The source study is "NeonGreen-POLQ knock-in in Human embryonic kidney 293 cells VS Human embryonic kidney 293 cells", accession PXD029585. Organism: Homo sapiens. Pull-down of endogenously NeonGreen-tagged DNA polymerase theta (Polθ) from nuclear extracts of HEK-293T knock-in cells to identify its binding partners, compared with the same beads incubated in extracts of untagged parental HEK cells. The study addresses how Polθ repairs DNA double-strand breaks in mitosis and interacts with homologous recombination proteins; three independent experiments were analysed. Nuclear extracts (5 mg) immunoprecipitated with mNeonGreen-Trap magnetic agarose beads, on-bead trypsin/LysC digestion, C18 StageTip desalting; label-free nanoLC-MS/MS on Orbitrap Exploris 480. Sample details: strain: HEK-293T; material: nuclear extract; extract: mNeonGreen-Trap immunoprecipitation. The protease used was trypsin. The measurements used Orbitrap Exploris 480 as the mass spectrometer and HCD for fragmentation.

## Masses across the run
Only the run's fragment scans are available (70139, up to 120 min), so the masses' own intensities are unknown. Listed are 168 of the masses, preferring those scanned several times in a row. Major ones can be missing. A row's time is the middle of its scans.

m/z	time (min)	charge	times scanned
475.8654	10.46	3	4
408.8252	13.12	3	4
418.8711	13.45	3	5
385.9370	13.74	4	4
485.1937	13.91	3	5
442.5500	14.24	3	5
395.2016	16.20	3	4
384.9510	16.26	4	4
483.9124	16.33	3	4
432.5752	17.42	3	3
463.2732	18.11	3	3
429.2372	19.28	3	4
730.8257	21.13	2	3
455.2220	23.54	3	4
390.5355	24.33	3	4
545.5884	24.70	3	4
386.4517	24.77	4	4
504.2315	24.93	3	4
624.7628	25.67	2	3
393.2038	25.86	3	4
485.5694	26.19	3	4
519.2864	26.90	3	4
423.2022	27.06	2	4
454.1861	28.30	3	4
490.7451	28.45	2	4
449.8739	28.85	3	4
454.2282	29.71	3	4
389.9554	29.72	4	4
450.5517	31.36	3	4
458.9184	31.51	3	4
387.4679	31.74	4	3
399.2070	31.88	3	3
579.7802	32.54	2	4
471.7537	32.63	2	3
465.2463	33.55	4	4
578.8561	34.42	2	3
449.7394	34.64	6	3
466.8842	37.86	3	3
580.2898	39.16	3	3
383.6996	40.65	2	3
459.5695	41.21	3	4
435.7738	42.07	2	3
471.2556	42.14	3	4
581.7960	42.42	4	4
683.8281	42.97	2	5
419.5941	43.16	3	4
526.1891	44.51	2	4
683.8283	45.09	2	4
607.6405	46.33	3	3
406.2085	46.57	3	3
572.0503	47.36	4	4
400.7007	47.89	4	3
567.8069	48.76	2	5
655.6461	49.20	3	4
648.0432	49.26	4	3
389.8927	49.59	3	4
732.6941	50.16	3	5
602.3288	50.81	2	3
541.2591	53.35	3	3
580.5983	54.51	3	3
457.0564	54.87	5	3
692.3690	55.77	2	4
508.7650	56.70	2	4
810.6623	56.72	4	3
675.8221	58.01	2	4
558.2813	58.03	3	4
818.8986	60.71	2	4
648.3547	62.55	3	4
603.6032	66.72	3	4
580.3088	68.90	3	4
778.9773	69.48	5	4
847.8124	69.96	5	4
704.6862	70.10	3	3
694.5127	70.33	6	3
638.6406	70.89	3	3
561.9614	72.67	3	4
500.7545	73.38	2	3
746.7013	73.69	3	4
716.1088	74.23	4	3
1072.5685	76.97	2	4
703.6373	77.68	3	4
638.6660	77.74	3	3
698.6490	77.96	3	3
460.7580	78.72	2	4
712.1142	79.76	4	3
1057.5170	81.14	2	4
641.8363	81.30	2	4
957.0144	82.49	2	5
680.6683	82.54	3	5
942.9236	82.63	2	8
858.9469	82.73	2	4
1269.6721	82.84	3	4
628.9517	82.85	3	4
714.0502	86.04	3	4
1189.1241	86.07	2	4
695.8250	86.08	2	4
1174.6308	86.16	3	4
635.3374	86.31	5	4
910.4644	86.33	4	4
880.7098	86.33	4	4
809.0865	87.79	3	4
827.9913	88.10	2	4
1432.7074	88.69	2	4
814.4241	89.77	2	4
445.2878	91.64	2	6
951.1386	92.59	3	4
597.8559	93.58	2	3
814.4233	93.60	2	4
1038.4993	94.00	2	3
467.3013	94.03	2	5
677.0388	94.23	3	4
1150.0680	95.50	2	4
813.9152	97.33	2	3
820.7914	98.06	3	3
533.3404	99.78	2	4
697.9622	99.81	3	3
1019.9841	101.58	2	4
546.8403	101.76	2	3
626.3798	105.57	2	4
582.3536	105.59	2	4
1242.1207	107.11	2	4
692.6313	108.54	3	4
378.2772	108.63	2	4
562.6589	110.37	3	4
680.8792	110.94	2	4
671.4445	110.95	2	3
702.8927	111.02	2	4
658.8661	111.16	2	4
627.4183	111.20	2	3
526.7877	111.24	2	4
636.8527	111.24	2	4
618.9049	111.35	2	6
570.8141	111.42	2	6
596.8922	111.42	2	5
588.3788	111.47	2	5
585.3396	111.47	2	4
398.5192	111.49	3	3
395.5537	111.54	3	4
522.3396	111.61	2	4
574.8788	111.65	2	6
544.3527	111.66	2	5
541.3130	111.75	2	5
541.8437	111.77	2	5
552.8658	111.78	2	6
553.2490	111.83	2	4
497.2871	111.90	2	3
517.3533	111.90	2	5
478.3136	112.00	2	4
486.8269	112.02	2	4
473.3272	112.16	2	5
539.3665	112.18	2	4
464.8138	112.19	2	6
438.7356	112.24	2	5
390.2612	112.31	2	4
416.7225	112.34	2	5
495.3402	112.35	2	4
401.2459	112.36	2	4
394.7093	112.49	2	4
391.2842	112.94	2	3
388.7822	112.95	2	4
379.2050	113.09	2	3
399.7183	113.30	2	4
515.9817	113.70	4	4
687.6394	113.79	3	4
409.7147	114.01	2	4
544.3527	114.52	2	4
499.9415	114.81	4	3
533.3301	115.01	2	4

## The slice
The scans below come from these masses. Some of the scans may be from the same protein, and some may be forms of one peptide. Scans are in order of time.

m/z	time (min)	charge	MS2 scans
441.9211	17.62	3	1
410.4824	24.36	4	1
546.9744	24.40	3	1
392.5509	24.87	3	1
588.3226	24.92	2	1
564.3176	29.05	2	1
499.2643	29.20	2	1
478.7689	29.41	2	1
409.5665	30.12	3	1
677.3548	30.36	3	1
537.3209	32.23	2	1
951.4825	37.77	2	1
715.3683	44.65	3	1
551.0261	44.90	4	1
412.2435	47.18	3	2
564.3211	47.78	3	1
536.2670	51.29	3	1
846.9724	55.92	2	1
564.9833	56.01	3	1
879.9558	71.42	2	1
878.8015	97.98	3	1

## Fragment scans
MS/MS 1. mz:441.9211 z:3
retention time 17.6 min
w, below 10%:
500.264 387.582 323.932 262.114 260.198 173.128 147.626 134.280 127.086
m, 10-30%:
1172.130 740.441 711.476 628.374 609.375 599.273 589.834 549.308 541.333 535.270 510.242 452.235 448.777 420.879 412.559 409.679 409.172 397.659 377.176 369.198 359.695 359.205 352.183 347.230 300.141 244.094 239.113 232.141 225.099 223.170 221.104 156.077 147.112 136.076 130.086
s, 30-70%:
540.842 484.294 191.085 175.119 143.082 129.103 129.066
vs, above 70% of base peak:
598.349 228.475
Assignment: GADLARPGVKPSR 99%
Peak identities: {"b2": 129.066, "y1": 175.119, "b3": 244.094, "y3": 359.205, "y8(2+)": 448.777, "y9(2+)": 484.294, "y10(2+)": 540.842, "y11-NH3(2+)": 589.834, "y11(2+)": 598.349, "y7": 740.441}

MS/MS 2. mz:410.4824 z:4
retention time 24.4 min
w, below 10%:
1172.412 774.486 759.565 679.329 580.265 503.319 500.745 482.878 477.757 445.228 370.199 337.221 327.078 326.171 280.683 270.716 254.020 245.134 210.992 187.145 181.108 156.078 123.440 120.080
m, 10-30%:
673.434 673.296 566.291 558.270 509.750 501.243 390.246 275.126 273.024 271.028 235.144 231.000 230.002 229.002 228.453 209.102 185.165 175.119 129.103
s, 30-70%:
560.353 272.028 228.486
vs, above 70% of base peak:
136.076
Assignment: VYAHHAVSTLGISKR 90%
Peak identities: {"Y immonium": 136.076, "y1": 175.119, "a2": 235.144, "y5(2+)": 280.683, "y6(2+)": 337.221, "y3": 390.246, "int(HHAV)": 445.228, "y5": 560.353, "y6": 673.434, "b6": 679.329, "y7": 774.486}

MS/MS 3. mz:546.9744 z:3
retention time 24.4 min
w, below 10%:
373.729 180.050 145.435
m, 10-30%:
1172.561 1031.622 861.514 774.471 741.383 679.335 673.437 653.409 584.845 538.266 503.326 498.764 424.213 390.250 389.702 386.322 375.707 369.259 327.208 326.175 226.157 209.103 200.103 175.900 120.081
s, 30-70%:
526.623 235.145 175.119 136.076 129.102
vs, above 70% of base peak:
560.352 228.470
Same neutral mass as scan 2, at another charge and at about the same time. Shared peaks include that scan's b6, y1, y3, y5 and y6.
Assignment: VYAHHAVSTLGISKR 99%
Peak identities: {"Y immonium": 136.076, "y1": 175.119, "int(AH)": 209.103, "a2": 235.145, "b7(2+)": 389.702, "y3": 390.250, "b8-H2O(2+)": 424.213, "y4": 503.326, "y5": 560.352, "y11(2+)": 584.845, "y6": 673.437, "b6": 679.335, "y8": 861.514, "y10": 1031.622}

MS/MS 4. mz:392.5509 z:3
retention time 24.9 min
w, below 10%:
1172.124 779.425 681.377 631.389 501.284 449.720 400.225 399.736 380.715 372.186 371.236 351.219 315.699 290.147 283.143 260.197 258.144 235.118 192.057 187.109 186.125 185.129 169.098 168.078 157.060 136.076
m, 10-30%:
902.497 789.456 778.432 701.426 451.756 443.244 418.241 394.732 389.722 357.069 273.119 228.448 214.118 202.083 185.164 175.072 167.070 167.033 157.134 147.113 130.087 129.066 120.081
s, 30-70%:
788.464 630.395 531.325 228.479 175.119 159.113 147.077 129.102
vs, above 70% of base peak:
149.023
Assignment: SSVNSAVLKDR 99%
Peak identities: {"a2": 147.077, "b2-H2O": 157.060, "b2": 175.072, "y1": 175.119, "int(SAV)": 258.144, "y2-NH3": 273.119, "y2": 290.147, "y5(2+)": 315.699, "y6(2+)": 351.219, "int(VNSA)": 372.186, "y7(2+)": 394.732, "y3-H2O": 400.225, "y3": 418.241, "y8-NH3(2+)": 443.244, "y8(2+)": 451.756, "y9(2+)": 501.284, "y4": 531.325, "y5": 630.395, "y6": 701.426, "y7": 788.464, "y8": 902.497}

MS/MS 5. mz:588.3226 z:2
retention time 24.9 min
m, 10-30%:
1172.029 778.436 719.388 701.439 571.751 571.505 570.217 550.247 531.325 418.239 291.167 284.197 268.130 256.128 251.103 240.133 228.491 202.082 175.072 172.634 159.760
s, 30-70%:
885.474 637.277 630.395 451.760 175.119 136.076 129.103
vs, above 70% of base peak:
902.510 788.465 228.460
Same neutral mass as scan 4, in a different charge state and at about the same time. The peaks in common include scan 4's y1, y3, y4, y5, y6, y7, y8 and y8(2+).
Assignment: SSVNSAVLKDR 99%
Peak identities: {"b2": 175.072, "y1": 175.119, "int(NS)": 202.082, "b3-H2O": 256.128, "int(AVL)": 284.197, "y3": 418.239, "y8(2+)": 451.760, "y4": 531.325, "y5": 630.395, "y6": 701.439, "y7": 788.465, "y8-NH3": 885.474, "y8": 902.510}

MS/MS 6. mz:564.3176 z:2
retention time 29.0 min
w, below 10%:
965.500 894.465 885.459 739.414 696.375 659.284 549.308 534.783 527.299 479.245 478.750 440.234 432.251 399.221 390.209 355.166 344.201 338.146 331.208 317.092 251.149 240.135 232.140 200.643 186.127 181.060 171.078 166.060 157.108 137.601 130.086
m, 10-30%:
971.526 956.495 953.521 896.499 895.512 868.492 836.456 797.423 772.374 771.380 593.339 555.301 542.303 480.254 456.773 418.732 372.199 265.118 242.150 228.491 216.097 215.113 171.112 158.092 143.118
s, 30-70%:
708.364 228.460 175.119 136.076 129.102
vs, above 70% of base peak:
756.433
Assignment: SQRPNLTVGR 99%
Peak identities: {"y1-H2O": 157.108, "y1-NH3": 158.092, "y1": 175.119, "y2-NH3": 215.113, "b2": 216.097, "y2": 232.140, "y3": 331.208, "a3": 344.201, "b3-NH3": 355.166, "b3": 372.199, "b7-H2O(2+)": 390.209, "b7(2+)": 399.221, "y4": 432.251, "b8-NH3(2+)": 440.234, "y8(2+)": 456.773, "b6": 696.375, "y7-NH3": 739.414, "y7": 756.433, "b7": 797.423, "y8-NH3": 895.512, "b8": 896.499, "b9": 953.521}

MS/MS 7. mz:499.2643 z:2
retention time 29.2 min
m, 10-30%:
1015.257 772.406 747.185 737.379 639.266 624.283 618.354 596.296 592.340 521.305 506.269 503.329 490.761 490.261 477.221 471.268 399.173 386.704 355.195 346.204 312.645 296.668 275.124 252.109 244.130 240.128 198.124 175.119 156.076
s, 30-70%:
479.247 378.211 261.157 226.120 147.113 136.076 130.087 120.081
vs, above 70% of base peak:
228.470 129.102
Assignment: PQNHFLNK 95%
Peak identities: {"F immonium": 120.081, "y1-H2O": 129.102, "y1-NH3": 130.087, "y1": 147.113, "a2": 198.124, "b2": 226.120, "y2-NH3": 244.130, "y2": 261.157, "b5(2+)": 312.645, "y6(2+)": 386.704, "b4": 477.221, "parent-H2O(2+)": 490.261, "parent-H2O(2+) 13C": 490.761, "y4": 521.305, "a5": 596.296, "b5": 624.283, "b6": 737.379, "y6": 772.406}

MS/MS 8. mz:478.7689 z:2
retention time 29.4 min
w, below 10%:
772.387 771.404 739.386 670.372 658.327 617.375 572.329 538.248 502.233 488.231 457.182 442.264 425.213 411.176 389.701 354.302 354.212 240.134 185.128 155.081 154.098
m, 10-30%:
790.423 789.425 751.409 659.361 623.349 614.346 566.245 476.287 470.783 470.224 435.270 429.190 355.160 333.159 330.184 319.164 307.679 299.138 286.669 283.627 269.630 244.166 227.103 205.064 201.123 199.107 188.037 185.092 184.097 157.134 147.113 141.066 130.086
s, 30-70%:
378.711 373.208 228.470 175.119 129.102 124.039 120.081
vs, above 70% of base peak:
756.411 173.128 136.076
Assignment: TVPSHFIR 98%
Peak identities: {"F immonium": 120.081, "a2": 173.128, "y1": 175.119, "b2": 201.123, "y4(2+)": 286.669, "y5(2+)": 330.184, "y6(2+)": 378.711, "y3": 435.270, "y4": 572.329, "y5": 659.361, "y6-NH3": 739.386, "y6": 756.411}
Further peaks fit a co-eluting peptide: HYQHVLAVDPEK, charge 3, m/z 479.25; its peaks: y1 147.113, y3 373.208, b3 429.190, y4 488.231, b4 566.245

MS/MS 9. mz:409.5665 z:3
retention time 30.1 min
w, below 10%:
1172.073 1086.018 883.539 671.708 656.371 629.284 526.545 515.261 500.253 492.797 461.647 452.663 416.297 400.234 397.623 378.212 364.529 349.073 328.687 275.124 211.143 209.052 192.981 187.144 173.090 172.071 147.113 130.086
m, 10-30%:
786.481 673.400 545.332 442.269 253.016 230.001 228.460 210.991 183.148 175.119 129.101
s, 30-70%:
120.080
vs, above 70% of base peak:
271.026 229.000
Assignment: NGATPIQELRK 99%
Peak identities: {"y1-H2O": 129.101, "y1-NH3": 130.086, "y1": 147.113, "b2": 172.071, "y5-NH3(2+)": 328.687, "y3": 416.297, "y7(2+)": 442.269, "y8(2+)": 492.797, "y4": 545.332, "y5-NH3": 656.371, "y5": 673.400, "y6": 786.481, "y7": 883.539}

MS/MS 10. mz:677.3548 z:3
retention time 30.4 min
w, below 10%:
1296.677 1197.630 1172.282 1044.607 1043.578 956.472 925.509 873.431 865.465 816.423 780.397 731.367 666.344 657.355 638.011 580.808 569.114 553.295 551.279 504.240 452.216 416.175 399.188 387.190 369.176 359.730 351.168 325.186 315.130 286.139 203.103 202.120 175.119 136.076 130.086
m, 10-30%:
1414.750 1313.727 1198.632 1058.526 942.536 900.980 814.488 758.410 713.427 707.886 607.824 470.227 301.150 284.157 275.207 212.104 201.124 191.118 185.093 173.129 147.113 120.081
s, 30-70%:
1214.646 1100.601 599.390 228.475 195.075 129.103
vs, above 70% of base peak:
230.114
Assignment: TQADVTTVNGTQTNPNIKK 99%
Peak identities: {"y1-H2O": 129.103, "y1-NH3": 130.086, "y1": 147.113, "int(VT-CO)": 173.129, "int(TT-H2O)": 185.093, "int(VT)": 201.124, "a2": 202.120, "int(TT)": 203.103, "b2-H2O": 212.104, "b2": 230.114, "y2": 275.207, "int(ADV)": 286.139, "b3": 301.150, "int(QAD)": 315.130, "int(PNI)": 325.186, "int(ADVT)": 387.190, "b4": 416.175, "y5": 599.390, "y11(2+)": 607.824, "y12(2+)": 657.355, "y13(2+)": 707.886, "y6": 713.427, "y14(2+)": 758.410, "y7": 814.488, "b8": 816.423, "y16(2+)": 865.465, "y17(2+)": 900.980, "y8-NH3": 925.509, "y8": 942.536, "y9": 1043.578, "y10": 1100.601, "y11-NH3": 1197.630, "y11-NH3 13C": 1198.632, "y11": 1214.646, "y12-NH3": 1296.677, "y12": 1313.727, "y13": 1414.750}

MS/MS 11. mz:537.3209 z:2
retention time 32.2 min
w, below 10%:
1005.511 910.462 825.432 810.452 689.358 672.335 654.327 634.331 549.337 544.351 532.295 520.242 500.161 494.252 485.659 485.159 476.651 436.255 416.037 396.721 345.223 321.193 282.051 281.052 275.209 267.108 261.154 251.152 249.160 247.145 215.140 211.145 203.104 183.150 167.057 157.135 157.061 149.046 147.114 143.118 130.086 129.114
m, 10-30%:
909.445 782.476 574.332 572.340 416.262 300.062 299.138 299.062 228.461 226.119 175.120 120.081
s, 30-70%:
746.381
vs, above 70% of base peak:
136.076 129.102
Assignment: no peptide assigned

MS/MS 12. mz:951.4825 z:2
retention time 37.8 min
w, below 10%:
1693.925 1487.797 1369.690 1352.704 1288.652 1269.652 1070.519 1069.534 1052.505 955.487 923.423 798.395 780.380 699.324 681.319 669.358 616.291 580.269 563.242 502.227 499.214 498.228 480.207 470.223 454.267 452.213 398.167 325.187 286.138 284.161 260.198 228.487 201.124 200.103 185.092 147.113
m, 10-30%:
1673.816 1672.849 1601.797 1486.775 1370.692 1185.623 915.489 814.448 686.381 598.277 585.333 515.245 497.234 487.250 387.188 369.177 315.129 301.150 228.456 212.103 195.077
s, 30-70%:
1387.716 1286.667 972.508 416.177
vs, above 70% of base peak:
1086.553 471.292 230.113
Relative to scan 10, this peptide measures about 128.09 Da lighter. Shared peaks include scan 10's b2, b3, b4 and y1. Shifted by that mass: that scan's y5 to 471.292 (y4 here), y6 to 585.333 (y5 here), y7 to 686.381 (y6 here), y8 to 814.448 (y7 here), y9 to 915.489 (y8 here).
Assignment: TQADVTTVNGTQTNPNIK 99%
Peak identities: {"y1": 147.113, "int(QA)": 200.103, "int(VT)": 201.124, "b2-H2O": 212.103, "b2": 230.113, "y2": 260.198, "int(ADV)": 286.138, "b3": 301.150, "int(QAD)": 315.129, "int(PNI)": 325.187, "int(ADVT)": 387.188, "b4-H2O": 398.167, "b4": 416.177, "y4-NH3": 454.267, "y4": 471.292, "a5": 487.250, "b5-H2O": 497.234, "b5": 515.245, "y5": 585.333, "b6-H2O": 598.277, "b6": 616.291, "y6-NH3": 669.358, "y6": 686.381, "b7-H2O": 699.324, "b8-H2O": 798.395, "y7": 814.448, "y8": 915.489, "y9-NH3": 955.487, "y9": 972.508, "y10-NH3": 1069.534, "b11-H2O": 1070.519, "y10": 1086.553, "y11": 1185.623, "y12-NH3": 1269.652, "y12": 1286.667, "y13-H2O": 1369.690, "y13-NH3": 1370.692, "y13": 1387.716, "y14": 1486.775, "y15": 1601.797, "y16": 1672.849}

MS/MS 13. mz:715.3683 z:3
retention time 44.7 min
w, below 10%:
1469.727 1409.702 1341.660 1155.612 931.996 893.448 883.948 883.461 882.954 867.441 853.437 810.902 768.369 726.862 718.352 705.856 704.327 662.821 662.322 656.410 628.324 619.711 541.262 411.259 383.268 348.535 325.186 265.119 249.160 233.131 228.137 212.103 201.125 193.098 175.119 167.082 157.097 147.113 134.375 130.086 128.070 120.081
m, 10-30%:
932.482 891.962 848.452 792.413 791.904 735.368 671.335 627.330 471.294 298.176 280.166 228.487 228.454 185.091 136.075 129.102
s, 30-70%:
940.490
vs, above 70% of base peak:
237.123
Assignment: TYPSLLQGEYNNRHPNIK 99%
Peak identities: {"y1-H2O": 129.102, "y1-NH3": 130.086, "Y immonium": 136.075, "y1": 147.113, "int(PS-CO)": 157.097, "int(PS-H2O)": 167.082, "int(PS)": 185.091, "int(SL)": 201.125, "int(PN)": 212.103, "int(NI)": 228.137, "a2": 237.123, "b2": 265.119, "int(PSL-H2O)": 280.166, "int(PSL)": 298.176, "int(PNI)": 325.186, "int(PSLL)": 411.259, "y4": 471.294, "y16(3+)": 627.330, "y11-H2O(2+)": 662.322, "y11-NH3(2+)": 662.821, "y11(2+)": 671.335, "y12-NH3(2+)": 726.862, "y12(2+)": 735.368, "y13(2+)": 791.904, "y14(2+)": 848.452, "y15-H2O(2+)": 882.954, "y15-NH3(2+)": 883.461, "y15(2+)": 891.962, "y16(2+)": 940.490, "y9": 1155.612, "y11": 1341.660, "y12": 1469.727}

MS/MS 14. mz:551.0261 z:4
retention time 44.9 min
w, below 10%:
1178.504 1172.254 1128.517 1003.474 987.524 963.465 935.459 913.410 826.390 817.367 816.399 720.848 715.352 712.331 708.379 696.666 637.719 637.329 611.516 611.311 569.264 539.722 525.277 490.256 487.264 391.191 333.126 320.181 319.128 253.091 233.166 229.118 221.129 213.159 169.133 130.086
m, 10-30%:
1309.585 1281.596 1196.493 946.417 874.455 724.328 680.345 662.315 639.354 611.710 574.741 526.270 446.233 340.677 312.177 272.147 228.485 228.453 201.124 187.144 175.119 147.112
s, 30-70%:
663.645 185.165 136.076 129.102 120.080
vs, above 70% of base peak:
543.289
Assignment: LVSSLREEDEYSIHPPSSR 90%
Peak identities: {"Y immonium": 136.076, "y1": 175.119, "a2": 185.165, "int(SL)": 201.124, "b2": 213.159, "y5(2+)": 272.147, "y6(2+)": 340.677, "y4": 446.233, "y5-H2O": 525.277, "y5-NH3": 526.270, "y5": 543.289, "y17(3+)": 663.645, "y6": 680.345, "y18(3+)": 696.666}

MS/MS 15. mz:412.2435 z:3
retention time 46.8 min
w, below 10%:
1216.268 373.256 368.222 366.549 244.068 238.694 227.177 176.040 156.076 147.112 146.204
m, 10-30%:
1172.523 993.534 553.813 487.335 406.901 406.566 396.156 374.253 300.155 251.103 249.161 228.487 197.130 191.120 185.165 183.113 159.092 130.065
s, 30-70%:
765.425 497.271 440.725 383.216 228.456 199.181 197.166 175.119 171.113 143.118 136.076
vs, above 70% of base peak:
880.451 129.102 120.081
Assignment: KILRPSEYTK 45%
Peak identities: {"y1-H2O": 129.102, "Y immonium": 136.076, "y1": 147.112, "parent-NH3(3+)": 406.566, "parent-NH3(3+) 13C": 406.901, "y7(2+)": 440.725, "y8(2+)": 497.271, "y9(2+)": 553.813, "y7": 880.451, "y8": 993.534}

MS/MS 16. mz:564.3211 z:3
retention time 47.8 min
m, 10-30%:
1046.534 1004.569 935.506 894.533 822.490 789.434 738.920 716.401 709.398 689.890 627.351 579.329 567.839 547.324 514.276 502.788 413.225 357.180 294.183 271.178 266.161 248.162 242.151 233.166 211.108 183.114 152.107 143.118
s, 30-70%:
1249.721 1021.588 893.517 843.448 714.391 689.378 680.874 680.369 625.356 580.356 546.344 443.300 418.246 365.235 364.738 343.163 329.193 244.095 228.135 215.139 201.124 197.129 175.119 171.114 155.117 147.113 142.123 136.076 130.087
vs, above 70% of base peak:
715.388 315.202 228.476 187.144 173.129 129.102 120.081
Assignment: LTVQDIQALEHKPAK 99%
Peak identities: {"y1-H2O": 129.102, "y1-NH3": 130.087, "y1": 147.113, "a2": 187.144, "b2-H2O": 197.129, "y2-NH3": 201.124, "b2": 215.139, "y3": 315.202, "int(VQD)": 343.163, "y4": 443.300, "y9-NH3(2+)": 502.788, "y10(2+)": 567.839, "y5": 580.356, "y11(2+)": 625.356, "b12-NH3(2+)": 680.369, "y12-NH3(2+)": 680.874, "y12(2+)": 689.378, "y6": 709.398, "y13(2+)": 738.920, "y14(2+)": 789.434, "y7": 822.490, "y8": 893.517, "y9-NH3": 1004.569, "y9": 1021.588}

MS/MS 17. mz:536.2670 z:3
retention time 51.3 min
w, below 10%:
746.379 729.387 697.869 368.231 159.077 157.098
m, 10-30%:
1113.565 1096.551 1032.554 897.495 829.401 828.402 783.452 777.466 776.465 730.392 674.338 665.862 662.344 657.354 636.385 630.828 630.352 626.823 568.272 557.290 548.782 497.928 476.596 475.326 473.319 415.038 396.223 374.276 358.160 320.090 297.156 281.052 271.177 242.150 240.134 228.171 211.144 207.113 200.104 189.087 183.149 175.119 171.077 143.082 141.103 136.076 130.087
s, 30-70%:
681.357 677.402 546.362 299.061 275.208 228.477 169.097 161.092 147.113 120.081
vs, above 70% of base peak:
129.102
Assignment: TSASFSENFYGLKR 99%
Peak identities: {"F immonium": 120.081, "Y immonium": 136.076, "a2": 161.092, "b2-H2O": 171.077, "y1": 175.119, "b2": 189.087, "y4": 473.319, "y9-NH3(2+)": 548.782, "y9(2+)": 557.290, "y10(2+)": 630.828, "y5": 636.385, "y11(2+)": 674.338, "y6": 783.452, "y7": 897.495, "y9-NH3": 1096.551, "y9": 1113.565}
Further peaks fit a co-eluting peptide: LPAAGVGDM(ox)VMATVKK, charge 3, m/z 535.29; its peaks: y1 147.113, b2 211.144, y2 275.208, y3 374.276, y4 475.326, y5 546.362, y6 677.402, b8 681.357

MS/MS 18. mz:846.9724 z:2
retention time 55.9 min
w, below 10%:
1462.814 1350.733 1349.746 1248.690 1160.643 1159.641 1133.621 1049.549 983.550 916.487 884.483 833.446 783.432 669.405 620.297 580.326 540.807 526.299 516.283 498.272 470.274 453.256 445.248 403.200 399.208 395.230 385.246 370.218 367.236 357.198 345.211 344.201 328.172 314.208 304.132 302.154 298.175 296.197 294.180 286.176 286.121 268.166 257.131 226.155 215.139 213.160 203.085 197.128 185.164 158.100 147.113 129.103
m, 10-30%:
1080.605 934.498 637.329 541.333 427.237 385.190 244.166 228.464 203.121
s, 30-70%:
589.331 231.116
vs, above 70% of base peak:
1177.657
Assignment: MVITAPPVTNQPVTPK 99%
Peak identities: {"y1-H2O": 129.103, "y1": 147.113, "int(VI-CO)": 185.164, "int(PV)": 197.128, "a2": 203.121, "int(VI)": 213.160, "int(IT)": 215.139, "y2-H2O": 226.155, "b2": 231.116, "y2": 244.166, "int(ITA-H2O)": 268.166, "int(ITA)": 286.176, "int(PPV)": 294.180, "int(VIT-H2O)": 296.197, "int(PVT)": 298.175, "int(VIT)": 314.208, "b3": 344.201, "y3": 345.211, "int(VITA)": 385.246, "int(PPVT)": 395.230, "b4-H2O": 427.237, "b4": 445.248, "b5-H2O": 498.272, "b5": 516.283, "y10(2+)": 540.807, "y5": 541.333, "y11-H2O(2+)": 580.326, "y11(2+)": 589.331, "int(PPVTNQ)": 637.329, "y7": 783.432, "y8": 884.483, "y9": 983.550, "y10": 1080.605, "y11-H2O": 1159.641, "y11-NH3": 1160.643, "y11": 1177.657, "y12": 1248.690, "y13": 1349.746, "y14": 1462.814}

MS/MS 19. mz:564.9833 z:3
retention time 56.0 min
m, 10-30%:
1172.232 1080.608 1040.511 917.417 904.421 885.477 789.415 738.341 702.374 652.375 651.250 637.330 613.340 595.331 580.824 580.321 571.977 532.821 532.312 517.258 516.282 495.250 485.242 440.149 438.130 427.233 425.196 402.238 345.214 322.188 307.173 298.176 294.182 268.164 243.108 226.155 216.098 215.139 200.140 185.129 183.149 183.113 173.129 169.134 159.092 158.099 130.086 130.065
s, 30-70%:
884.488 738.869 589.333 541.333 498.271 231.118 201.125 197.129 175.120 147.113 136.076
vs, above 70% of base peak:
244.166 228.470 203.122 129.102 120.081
The same neutral mass as scan 18, at another charge and at about the same time. Recurring here: scan 18's b5, y1, y2, y3, y5, y8, y10 and y11(2+).
Assignment: MVITAPPVTNQPVTPK 99%
Peak identities: {"y1-H2O": 129.102, "y1-NH3": 130.086, "y1": 147.113, "a2": 203.122, "y2-H2O": 226.155, "b2": 231.118, "y2": 244.166, "int(PPV)": 294.182, "int(PVT)": 298.176, "y3": 345.214, "b4-H2O": 427.233, "b5-H2O": 498.271, "b5": 516.282, "y5": 541.333, "y11-H2O(2+)": 580.321, "y11-NH3(2+)": 580.824, "y11(2+)": 589.333, "b6-H2O": 595.331, "b6": 613.340, "int(PPVTNQ)": 637.330, "y6-NH3": 652.375, "y8": 884.488, "y10": 1080.608}

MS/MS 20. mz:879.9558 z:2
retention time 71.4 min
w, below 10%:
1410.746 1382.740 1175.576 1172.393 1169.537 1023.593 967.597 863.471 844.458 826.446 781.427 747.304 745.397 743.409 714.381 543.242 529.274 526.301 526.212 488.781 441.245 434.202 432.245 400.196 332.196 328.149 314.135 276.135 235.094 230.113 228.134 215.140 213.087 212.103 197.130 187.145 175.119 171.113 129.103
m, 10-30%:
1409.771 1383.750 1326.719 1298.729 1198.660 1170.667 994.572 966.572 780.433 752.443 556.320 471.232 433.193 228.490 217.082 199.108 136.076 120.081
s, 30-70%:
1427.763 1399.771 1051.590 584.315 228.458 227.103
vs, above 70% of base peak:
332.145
Assignment: RNEALPVTLGFQTPES 99%
Peak identities: {"F immonium": 120.081, "int(LG)": 171.113, "int(TL-CO)": 187.145, "int(PV)": 197.130, "int(TP)": 199.108, "int(QT-H2O)": 212.103, "int(TL)": 215.140, "y2-H2O": 217.082, "int(PE)": 227.103, "int(QT)": 230.113, "y2": 235.094, "int(FQ)": 276.135, "y3-H2O": 314.135, "int(TPE)": 328.149, "y3": 332.145, "b3": 400.196, "b8-H2O(2+)": 432.245, "y4": 433.193, "int(GFQT)": 434.202, "b8(2+)": 441.245, "b4": 471.232, "b9-H2O(2+)": 488.781, "b10(2+)": 526.301, "y5-H2O": 543.242, "a5": 556.320, "b5": 584.315, "b13(2+)": 714.381, "a7": 752.443, "b7": 780.433, "b8-H2O": 863.471, "a9": 966.572, "b9": 994.572, "a10": 1023.593, "b10": 1051.590, "a11": 1170.667, "b11": 1198.660, "a12": 1298.729, "b12": 1326.719, "a13": 1399.771, "b13-H2O": 1409.771, "b13-NH3": 1410.746, "b13": 1427.763}

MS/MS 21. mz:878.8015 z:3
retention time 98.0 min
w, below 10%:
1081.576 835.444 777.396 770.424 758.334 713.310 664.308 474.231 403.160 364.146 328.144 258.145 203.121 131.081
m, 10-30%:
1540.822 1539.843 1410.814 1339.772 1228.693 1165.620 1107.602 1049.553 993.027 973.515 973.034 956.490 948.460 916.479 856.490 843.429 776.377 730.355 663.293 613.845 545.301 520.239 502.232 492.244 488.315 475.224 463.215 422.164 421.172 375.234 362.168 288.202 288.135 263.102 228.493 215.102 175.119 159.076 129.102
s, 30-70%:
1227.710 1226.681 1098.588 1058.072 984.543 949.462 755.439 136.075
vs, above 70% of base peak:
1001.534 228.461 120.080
Assignment: GTFDVIGLYEEAIKNGATPIQELR 99%
Peak identities: {"F immonium": 120.080, "a2": 131.081, "Y immonium": 136.075, "b2": 159.076, "y1": 175.119, "int(DV)": 215.102, "int(FD)": 263.102, "b3-H2O": 288.135, "y2": 288.202, "int(FDV)": 362.168, "b4-H2O": 403.160, "b4": 421.172, "int(TFDV)": 463.215, "a5": 492.244, "b5-H2O": 502.232, "b5": 520.239, "y4": 545.301, "y11(2+)": 613.845, "y6": 755.439, "y14(2+)": 770.424, "y7": 856.490, "y16(2+)": 916.479, "y17(2+)": 973.034, "y9": 984.543, "y18-NH3(2+)": 993.027, "y18(2+)": 1001.534, "y19-NH3(2+)": 1049.553, "y19(2+)": 1058.072, "y10": 1098.588, "y20(2+)": 1107.602, "y11": 1226.681, "y12": 1339.772, "y13": 1410.814, "y14": 1539.843}

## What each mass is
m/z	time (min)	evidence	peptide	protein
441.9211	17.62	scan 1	GADLARPGVKPSR	CKAP2L
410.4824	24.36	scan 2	VYAHHAVSTLGISKR	HSDL1
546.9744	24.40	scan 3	VYAHHAVSTLGISKR	HSDL1
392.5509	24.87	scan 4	SSVNSAVLKDR	CKAP2L
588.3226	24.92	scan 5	SSVNSAVLKDR	CKAP2L
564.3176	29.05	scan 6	SQRPNLTVGR	CKAP2L
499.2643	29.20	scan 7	PQNHFLNK	CKAP2L
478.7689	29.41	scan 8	TVPSHFIR	CKAP2L
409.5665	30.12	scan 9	NGATPIQELRK	CKAP2L
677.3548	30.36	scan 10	TQADVTTVNGTQTNPNIKK	CKAP2L
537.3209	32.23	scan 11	unassigned	-
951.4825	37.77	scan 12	TQADVTTVNGTQTNPNIK	CKAP2L
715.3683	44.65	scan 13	TYPSLLQGEYNNRHPNIK	CKAP2L
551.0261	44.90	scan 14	LVSSLREEDEYSIHPPSSR	PEX12
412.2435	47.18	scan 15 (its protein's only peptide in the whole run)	KILRPSEYTK (only a guess)	SYTL4, if the peptide is right (rests on one peptide)
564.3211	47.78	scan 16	LTVQDIQALEHKPAK	PEX12
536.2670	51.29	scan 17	TSASFSENFYGLKR	PEX12
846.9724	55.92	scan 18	MVITAPPVTNQPVTPK	TAF8
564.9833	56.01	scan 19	MVITAPPVTNQPVTPK	TAF8
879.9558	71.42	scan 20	RNEALPVTLGFQTPES	CKAP2L
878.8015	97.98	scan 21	GTFDVIGLYEEAIKNGATPIQELR	CKAP2L

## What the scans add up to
- Scans 1, 4, 5, 6, 7, 8, 9, 10, 12, 13, 20 and 21: 11 peptides of Cytoskeleton-associated protein 2-like (CKAP2L, Q8IYA6). These scans cover residues 230-240, 264-284, 335-352, 376-385, 427-434, 439-457, 569-593 and 730-745 of its 745 residues.
- Scans 14, 16 and 17: 3 peptides of Peroxisome assembly protein 12 (PEX12, O00623). These scans cover residues 78-91, 133-151 and 203-217 of its 359 residues.